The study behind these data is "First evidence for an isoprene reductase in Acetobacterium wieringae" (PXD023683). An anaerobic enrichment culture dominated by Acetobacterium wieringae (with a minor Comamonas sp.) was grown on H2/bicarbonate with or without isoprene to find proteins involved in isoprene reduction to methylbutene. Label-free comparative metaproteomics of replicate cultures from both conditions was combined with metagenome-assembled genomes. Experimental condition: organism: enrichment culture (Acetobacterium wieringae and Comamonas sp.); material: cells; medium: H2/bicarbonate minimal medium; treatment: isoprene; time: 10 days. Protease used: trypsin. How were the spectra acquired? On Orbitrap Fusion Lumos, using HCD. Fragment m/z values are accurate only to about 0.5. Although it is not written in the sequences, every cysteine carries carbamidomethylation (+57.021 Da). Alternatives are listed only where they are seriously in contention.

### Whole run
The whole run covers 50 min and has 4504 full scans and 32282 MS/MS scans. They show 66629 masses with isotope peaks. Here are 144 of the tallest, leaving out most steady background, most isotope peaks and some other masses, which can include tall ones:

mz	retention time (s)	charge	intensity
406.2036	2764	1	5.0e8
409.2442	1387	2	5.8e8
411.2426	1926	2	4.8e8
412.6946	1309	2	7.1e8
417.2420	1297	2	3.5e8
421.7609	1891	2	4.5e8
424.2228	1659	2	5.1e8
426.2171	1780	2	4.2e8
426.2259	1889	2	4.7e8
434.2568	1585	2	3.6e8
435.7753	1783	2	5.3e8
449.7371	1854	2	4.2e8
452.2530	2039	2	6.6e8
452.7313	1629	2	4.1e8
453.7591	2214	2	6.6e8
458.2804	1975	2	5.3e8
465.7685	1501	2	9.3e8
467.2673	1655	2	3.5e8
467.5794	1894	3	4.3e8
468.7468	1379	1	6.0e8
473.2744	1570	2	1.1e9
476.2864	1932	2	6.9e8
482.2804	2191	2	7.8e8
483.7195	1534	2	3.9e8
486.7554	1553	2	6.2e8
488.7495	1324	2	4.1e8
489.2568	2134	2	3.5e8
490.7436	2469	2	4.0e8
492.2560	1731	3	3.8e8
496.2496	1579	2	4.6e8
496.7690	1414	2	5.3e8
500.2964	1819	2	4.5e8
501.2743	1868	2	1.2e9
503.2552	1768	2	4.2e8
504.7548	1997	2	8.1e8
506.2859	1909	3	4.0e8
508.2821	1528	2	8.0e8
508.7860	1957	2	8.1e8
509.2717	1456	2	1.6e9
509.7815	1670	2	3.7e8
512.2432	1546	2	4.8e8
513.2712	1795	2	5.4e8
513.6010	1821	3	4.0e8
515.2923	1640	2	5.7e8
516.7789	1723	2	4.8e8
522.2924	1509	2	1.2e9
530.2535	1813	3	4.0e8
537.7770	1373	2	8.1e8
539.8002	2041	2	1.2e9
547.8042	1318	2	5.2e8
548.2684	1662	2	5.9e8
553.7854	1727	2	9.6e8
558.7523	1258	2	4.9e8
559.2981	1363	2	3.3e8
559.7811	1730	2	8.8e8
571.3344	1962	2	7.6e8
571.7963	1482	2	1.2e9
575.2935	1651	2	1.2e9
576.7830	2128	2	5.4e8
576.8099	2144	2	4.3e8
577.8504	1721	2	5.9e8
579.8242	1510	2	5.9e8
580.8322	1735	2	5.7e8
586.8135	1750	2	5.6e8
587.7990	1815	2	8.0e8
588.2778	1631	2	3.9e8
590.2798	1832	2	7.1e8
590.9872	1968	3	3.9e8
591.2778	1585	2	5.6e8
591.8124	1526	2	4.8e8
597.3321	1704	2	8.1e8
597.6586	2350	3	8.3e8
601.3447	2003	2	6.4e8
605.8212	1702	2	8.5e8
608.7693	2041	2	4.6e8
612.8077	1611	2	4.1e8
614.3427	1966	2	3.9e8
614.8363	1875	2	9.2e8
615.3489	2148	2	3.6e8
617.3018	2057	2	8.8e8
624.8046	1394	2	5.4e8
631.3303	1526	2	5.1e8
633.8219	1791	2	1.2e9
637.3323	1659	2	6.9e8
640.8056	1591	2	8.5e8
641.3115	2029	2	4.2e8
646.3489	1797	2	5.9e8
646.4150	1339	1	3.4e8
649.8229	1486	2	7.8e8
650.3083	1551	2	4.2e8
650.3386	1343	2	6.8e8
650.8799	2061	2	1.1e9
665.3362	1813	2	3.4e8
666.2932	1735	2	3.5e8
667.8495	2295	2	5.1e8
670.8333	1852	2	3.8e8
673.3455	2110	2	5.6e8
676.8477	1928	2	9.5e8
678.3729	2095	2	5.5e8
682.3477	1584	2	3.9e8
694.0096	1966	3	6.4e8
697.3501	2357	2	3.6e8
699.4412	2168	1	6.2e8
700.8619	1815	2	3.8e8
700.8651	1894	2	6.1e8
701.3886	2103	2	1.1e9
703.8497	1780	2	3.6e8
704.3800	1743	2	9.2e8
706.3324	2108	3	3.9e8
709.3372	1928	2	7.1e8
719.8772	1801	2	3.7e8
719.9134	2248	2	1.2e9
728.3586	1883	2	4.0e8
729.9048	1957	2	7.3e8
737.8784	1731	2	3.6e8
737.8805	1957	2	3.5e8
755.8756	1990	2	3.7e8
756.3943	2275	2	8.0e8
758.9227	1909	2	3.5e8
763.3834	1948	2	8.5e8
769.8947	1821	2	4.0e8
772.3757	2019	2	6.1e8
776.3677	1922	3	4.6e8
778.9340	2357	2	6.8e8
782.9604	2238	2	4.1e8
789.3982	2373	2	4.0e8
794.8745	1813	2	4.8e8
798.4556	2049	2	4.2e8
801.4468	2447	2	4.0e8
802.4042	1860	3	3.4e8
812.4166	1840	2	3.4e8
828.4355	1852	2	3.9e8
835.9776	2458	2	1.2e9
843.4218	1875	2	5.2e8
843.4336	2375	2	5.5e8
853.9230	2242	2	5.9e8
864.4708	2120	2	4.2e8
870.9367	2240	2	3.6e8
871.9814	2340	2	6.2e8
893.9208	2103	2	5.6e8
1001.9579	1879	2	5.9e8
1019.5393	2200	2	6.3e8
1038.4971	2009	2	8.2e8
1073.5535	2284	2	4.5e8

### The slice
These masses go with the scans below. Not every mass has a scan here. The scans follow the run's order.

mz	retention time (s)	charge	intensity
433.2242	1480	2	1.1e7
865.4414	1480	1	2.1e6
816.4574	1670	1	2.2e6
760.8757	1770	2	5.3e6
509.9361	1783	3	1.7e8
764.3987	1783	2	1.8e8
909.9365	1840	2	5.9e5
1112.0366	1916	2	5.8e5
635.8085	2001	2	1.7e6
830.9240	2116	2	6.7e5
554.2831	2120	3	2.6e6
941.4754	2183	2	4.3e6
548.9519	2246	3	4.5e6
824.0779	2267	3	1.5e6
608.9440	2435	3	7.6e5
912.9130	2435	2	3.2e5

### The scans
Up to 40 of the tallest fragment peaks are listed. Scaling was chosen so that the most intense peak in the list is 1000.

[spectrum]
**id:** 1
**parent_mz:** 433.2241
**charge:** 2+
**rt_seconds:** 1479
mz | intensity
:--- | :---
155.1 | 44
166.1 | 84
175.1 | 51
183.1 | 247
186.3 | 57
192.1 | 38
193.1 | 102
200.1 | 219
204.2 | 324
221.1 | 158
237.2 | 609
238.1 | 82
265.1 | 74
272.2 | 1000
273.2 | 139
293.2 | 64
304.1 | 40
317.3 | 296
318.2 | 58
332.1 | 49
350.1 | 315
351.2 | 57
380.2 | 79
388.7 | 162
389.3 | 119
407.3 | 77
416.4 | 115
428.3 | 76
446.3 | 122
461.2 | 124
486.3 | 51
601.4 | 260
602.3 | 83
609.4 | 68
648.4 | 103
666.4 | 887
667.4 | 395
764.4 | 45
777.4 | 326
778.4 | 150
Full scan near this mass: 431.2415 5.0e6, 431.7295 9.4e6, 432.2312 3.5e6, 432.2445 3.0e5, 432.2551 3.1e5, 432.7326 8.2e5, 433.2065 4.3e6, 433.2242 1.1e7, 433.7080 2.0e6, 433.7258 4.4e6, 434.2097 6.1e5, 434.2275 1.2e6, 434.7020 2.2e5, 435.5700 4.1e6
Explained peaks:
204.2  y2
317.3  y3
446.3  y4
609.4  y5
666.4  y6
200.1  b2
186.3  y2-H2O
428.3  y4-H2O
648.4  y6-H2O
777.4  y7-NH3
183.1  b2-NH3
667.4  y6 iso1
778.4  y7-NH3 iso1
Candidate sequences:
  AQGYEIGK 0.99

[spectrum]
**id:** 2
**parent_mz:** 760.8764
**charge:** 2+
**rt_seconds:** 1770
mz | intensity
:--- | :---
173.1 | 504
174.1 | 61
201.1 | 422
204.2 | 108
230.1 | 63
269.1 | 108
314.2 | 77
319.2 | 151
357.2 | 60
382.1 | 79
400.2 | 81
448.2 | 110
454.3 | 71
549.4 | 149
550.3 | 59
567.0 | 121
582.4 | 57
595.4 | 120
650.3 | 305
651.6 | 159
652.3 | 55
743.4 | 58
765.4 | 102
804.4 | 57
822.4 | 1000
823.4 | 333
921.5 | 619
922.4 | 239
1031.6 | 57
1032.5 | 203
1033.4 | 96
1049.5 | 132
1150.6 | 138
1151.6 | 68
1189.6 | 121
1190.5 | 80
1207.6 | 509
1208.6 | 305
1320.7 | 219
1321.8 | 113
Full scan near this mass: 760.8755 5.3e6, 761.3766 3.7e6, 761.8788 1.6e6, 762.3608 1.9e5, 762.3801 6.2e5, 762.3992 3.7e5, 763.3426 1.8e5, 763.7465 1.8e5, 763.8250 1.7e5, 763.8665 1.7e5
Explained peaks:
204.2  y2
319.2  y3
448.2  y4
549.4  y5
650.3  y6
765.4  y7
822.4  y8
921.5  y9
1049.5  y10
1150.6  y11
1207.6  y12
1320.7  y13
201.1  b2
314.2  b3
804.4  y8-H2O
1031.6  y10-H2O
1032.5  y10-NH3
567.0  y11-H2O²⁺
1189.6  y12-H2O
595.4  y12-H2O²⁺
454.3  b5-H2O
582.4  b6-H2O
173.1  a2
550.3  y5 iso1
823.4  y8 iso1
922.4  y9 iso1
1033.4  y10-NH3 iso1
1151.6  y11 iso1
1208.6  y12 iso1
1321.8  y13 iso1
Candidate sequences:
  SILGTQVGDTTEDGK 0.99

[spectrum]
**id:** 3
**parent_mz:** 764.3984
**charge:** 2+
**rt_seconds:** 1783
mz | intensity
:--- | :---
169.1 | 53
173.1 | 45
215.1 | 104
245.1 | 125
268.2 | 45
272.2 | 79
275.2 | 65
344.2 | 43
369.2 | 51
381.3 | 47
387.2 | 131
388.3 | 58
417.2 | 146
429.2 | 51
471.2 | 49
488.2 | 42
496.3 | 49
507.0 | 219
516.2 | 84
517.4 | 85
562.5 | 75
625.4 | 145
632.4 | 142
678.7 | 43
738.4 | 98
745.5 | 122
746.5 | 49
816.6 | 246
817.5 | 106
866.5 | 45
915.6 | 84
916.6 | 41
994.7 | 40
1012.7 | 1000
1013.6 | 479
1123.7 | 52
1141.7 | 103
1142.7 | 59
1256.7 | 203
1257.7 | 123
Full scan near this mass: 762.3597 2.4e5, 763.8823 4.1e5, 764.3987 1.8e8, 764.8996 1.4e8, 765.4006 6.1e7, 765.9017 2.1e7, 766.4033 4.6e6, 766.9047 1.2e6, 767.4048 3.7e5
Explained peaks:
275.2  y2
517.4  y4
632.4  y5
745.5  y6
816.6  y7
915.6  y8
1012.7  y9
507.0  y9²⁺
1141.7  y10
1256.7  y11
678.7  y12²⁺
173.1  b2
272.2  b3
387.2  b4
516.2  b5
994.7  y9-H2O
1123.7  y10-H2O
562.5  y10-H2O²⁺
369.2  b4-H2O
488.2  a5
746.5  y6 iso1
817.5  y7 iso1
916.6  y8 iso1
1013.6  y9 iso1
1142.7  y10 iso1
1257.7  y11 iso1
Candidate sequences:
  GDVDEPVAIDEIKK 0.99

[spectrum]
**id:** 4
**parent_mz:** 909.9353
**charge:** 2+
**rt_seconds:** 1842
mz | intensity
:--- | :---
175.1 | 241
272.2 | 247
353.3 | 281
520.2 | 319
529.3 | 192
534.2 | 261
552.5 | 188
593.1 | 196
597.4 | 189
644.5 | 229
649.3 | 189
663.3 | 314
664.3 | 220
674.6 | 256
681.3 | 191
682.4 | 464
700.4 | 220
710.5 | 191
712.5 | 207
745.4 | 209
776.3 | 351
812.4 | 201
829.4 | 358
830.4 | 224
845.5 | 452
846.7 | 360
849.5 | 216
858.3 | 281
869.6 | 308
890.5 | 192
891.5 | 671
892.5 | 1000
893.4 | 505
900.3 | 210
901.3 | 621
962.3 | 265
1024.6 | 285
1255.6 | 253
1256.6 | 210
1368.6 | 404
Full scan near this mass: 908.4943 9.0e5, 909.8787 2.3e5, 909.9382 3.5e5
Explained peaks:
710.5  y7
529.3  b5
700.4  b7
962.3  b9
663.3  b13²⁺
682.4  b7-H2O
845.5  b8-H2O or y16²⁺
901.3  p-H2O²⁺
Candidate sequences:
  KGDLDNGYVFSGANAYK 0.90

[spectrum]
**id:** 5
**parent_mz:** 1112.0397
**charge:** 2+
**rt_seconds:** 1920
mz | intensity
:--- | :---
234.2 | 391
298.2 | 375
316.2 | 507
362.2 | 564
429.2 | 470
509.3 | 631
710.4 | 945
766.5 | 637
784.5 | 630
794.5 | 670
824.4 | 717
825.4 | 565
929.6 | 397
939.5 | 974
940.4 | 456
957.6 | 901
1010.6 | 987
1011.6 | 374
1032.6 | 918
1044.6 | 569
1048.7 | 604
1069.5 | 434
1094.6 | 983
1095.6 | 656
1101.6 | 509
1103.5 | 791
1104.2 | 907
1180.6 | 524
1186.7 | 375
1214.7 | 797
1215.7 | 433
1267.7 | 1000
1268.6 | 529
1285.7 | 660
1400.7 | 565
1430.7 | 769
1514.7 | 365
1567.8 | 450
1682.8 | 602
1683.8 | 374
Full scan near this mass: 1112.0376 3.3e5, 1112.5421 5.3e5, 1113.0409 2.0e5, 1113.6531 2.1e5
Explained peaks:
234.2  y2
362.2  y4
509.3  y5
710.4  y7
824.4  y8
316.2  b3
429.2  b4
794.5  b7
957.6  b8
1044.6  b9
1101.6  b10
1214.7  b11
1285.7  b12
298.2  b3-H2O
939.5  b8-H2O
1267.7  b12-H2O
929.6  a8
1103.5  p-H2O²⁺
940.4  b8-H2O iso1
1215.7  b11 iso1
1268.6  b12-H2O iso1
Candidate sequences:
  VSELIDHYSGIANNSNFGASK 0.99

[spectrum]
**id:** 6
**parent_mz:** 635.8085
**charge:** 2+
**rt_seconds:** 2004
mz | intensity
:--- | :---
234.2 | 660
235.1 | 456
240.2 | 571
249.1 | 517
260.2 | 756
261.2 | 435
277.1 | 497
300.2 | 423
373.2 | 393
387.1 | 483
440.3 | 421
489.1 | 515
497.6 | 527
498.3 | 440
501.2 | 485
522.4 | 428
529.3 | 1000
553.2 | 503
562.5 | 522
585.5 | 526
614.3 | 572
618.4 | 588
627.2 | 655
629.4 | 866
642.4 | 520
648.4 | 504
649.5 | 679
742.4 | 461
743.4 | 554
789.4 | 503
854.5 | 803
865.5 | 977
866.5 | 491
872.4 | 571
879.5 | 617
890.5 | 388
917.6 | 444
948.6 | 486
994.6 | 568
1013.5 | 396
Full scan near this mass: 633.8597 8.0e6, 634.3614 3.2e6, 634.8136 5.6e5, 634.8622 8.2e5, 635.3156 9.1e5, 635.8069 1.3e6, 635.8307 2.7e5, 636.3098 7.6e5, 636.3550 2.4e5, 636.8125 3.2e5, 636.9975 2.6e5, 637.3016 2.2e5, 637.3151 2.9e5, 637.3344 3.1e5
Explained peaks:
234.2  y2
629.4  y5
742.4  y6
879.5  y7
440.3  y7²⁺
994.6  y8
562.5  y9²⁺
277.1  b2
529.3  b4
642.4  b5
789.4  b6
890.5  b7
872.4  b7-H2O
249.1  a2
627.2  p-H2O²⁺
Candidate sequences:
  FEDHIFTFSK 0.99

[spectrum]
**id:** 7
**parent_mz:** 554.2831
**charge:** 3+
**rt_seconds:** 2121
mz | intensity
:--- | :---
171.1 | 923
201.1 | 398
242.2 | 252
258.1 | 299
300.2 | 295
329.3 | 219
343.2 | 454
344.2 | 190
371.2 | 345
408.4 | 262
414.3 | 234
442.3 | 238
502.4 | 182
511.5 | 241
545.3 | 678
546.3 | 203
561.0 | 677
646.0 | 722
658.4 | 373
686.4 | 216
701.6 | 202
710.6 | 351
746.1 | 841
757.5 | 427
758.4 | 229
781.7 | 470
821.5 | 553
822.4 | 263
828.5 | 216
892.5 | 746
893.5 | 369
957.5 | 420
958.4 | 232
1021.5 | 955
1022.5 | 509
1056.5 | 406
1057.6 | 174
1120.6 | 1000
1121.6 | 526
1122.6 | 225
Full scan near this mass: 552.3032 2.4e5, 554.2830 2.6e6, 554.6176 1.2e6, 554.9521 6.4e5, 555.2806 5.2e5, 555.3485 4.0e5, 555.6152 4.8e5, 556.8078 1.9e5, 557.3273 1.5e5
Explained peaks:
408.4  y4
545.3  y5
658.4  y6
821.5  y7
892.5  y8
1021.5  y9
511.5  y9²⁺
1120.6  y10
561.0  y10²⁺
646.0  y12²⁺
710.6  y13²⁺
746.1  y14²⁺
781.7  y15²⁺
171.1  b2
242.2  b3
371.2  b4
502.4  b10²⁺ or y9-H2O²⁺
546.3  y5 iso1
822.4  y7 iso1
893.5  y8 iso1
1022.5  y9 iso1
1121.6  y10 iso1
Candidate sequences:
  VAAEGIVEAYIHM[Oxidation]GGK 0.99

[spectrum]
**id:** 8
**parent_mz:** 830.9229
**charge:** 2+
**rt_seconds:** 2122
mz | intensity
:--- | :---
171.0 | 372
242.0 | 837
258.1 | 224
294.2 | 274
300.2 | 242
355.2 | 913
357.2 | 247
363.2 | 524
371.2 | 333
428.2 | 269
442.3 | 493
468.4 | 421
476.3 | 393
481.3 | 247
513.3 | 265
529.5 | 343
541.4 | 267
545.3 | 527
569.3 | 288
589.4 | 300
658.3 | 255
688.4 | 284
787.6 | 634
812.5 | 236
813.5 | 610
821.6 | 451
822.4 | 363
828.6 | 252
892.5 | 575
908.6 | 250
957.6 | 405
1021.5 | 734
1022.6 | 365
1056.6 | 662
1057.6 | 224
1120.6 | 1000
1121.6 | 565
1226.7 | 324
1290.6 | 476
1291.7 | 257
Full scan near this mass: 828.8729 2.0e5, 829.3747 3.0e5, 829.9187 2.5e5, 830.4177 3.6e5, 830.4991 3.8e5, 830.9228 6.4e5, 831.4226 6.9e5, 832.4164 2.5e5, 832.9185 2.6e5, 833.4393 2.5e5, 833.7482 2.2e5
The same neutral mass as scan 7, in a different charge state and at about the same time. The peaks in common include that scan's b2, b3, b4, y5, y6, y8, y9 and y10.
Explained peaks:
545.3  y5
658.3  y6
892.5  y8
1021.5  y9
1120.6  y10
1290.6  y12
171.0  b2
242.0  b3
371.2  b4
428.2  b5
541.4  b6
513.3  a6
812.5  a9
1022.6  y9 iso1
1121.6  y10 iso1
1291.7  y12 iso1
Candidate sequences:
  VAAEGIVEAYIHM[Oxidation]GGK 0.99

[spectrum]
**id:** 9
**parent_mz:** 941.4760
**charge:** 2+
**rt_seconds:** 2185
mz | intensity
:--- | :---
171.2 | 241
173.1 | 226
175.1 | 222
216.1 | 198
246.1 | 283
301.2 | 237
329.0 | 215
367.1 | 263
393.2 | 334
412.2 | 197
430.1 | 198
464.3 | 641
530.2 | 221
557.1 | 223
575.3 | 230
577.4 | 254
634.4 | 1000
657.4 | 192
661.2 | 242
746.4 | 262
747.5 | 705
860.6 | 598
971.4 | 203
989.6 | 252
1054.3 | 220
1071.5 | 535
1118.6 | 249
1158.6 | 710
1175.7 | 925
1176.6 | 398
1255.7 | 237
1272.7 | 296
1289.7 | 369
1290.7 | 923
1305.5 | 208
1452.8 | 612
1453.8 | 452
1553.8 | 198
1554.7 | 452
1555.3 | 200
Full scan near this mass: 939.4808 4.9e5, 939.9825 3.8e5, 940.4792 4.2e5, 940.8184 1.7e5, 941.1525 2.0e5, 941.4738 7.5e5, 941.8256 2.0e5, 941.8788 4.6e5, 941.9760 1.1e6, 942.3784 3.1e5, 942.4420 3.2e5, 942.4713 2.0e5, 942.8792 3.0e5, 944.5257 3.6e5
Explained peaks:
464.3  y4
577.4  y5
634.4  y6
747.5  y7
860.6  y8
989.6  y9
1118.6  y10
1175.7  y11
1289.7  y12
1452.8  y13
1553.8  y14
216.1  b3
430.1  b5
1272.7  y12-NH3
412.2  b5-H2O
575.3  b6-H2O
746.4  b8-H2O
301.2  a4
1176.6  y11 iso1
1453.8  y13 iso1
Candidate sequences:
  AGSITYNGEELLGLDTTK 0.99

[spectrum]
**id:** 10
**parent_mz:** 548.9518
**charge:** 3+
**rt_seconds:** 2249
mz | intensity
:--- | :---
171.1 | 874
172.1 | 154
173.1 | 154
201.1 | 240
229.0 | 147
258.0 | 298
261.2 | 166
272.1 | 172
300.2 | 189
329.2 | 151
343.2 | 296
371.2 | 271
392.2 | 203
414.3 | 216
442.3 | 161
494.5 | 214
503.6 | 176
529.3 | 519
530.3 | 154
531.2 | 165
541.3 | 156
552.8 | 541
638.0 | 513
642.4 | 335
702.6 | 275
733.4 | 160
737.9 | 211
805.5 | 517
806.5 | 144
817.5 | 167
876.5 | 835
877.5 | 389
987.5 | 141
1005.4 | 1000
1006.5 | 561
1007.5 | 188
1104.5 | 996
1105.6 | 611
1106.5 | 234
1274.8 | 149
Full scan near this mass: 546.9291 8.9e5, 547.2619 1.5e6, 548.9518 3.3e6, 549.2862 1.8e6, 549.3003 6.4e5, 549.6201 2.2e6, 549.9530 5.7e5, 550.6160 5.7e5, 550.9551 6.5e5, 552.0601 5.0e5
Relative to scan 7, this peptide measures about 15.99 Da lighter. The peaks in common include scan 7's b2 and b4. Moved by the same mass: scan 7's y4 to 392.2, y5 to 529.3, y6 to 642.4, y7 to 805.5, y8 to 876.5.
Explained peaks:
261.2  y3
392.2  y4
529.3  y5
642.4  y6
805.5  y7
876.5  y8
1005.4  y9
503.6  y9²⁺
1104.5  y10
552.8  y10²⁺
1274.8  y12
638.0  y12²⁺
702.6  y13²⁺
737.9  y14²⁺
171.1  b2
371.2  b4
541.3  b6
987.5  y9-H2O
494.5  y9-H2O²⁺
343.2  a4
530.3  y5 iso1
806.5  y7 iso1
877.5  y8 iso1
1006.5  y9 iso1
1105.6  y10 iso1
Candidate sequences:
  VAAEGIVEAYIHMGGK 0.99

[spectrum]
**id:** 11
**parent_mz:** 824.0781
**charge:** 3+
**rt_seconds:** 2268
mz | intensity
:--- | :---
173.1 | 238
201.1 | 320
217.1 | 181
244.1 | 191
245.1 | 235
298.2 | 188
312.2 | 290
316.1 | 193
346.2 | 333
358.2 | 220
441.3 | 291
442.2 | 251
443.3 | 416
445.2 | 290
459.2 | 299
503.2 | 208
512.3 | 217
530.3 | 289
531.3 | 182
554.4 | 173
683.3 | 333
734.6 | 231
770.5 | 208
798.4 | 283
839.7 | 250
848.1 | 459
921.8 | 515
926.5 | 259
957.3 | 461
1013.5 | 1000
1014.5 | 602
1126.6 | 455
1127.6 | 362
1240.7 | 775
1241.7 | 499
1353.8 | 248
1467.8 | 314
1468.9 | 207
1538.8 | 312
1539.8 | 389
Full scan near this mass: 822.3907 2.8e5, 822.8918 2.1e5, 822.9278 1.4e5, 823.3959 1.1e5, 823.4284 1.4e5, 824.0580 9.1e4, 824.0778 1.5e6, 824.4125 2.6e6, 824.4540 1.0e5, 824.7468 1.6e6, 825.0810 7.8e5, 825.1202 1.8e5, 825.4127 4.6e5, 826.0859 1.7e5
Explained peaks:
312.2  y2
441.3  y3
554.4  y4
683.3  y5
798.4  y6
926.5  y7
1013.5  y8
1126.6  y9
1240.7  y10
1353.8  y11
1467.8  y12
734.6  y12²⁺
1538.8  y13
848.1  y15²⁺
921.8  y16²⁺
957.3  y17²⁺
201.1  b2
316.1  b3
445.2  b4
298.2  b3-H2O
173.1  a2
530.3  a5
1014.5  y8 iso1
1127.6  y9 iso1
1241.7  y10 iso1
1468.9  y12 iso1
Candidate sequences:
  VTDELAFGVANLNLSQDEIEHR 0.99

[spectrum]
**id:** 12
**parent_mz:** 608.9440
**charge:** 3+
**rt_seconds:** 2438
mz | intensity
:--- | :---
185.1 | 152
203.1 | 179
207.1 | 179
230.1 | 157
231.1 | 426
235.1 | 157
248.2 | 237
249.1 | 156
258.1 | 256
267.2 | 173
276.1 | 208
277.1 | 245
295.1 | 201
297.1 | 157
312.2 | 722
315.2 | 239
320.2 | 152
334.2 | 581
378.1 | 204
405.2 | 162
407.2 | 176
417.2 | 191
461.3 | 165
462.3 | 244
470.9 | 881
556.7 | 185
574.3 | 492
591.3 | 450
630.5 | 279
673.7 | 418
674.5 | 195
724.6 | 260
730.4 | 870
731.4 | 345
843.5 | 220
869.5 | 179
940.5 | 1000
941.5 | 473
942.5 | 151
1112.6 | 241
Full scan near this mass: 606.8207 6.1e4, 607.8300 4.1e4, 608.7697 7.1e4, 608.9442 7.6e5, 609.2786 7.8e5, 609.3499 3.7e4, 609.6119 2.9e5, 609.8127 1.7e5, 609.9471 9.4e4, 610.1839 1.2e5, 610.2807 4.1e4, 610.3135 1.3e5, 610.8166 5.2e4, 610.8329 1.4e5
Explained peaks:
312.2  y2
574.3  y4
730.4  y6
843.5  y7
940.5  y8
470.9  y8²⁺
1112.6  y10
556.7  y10²⁺
630.5  y11²⁺
673.7  y12²⁺
724.6  y13²⁺
231.1  b2
378.1  b3
295.1  y2-NH3
203.1  a2
731.4  y6 iso1
941.5  y8 iso1
Candidate sequences:
  DDFTSFGDPLGVFDHR 0.99

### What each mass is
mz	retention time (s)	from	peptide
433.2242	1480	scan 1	AQGYEIGK
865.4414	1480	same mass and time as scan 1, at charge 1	AQGYEIGK
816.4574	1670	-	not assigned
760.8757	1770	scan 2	SILGTQVGDTTEDGK
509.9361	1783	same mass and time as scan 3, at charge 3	GDVDEPVAIDEIKK
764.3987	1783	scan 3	GDVDEPVAIDEIKK
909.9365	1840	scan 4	KGDLDNGYVFSGANAYK
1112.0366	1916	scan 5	VSELIDHYSGIANNSNFGASK
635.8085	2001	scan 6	FEDHIFTFSK
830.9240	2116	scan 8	VAAEGIVEAYIHM[Oxidation]GGK
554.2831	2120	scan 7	VAAEGIVEAYIHM[Oxidation]GGK
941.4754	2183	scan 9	AGSITYNGEELLGLDTTK
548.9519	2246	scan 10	VAAEGIVEAYIHMGGK
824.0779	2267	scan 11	VTDELAFGVANLNLSQDEIEHR
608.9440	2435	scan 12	DDFTSFGDPLGVFDHR
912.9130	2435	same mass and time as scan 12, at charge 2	DDFTSFGDPLGVFDHR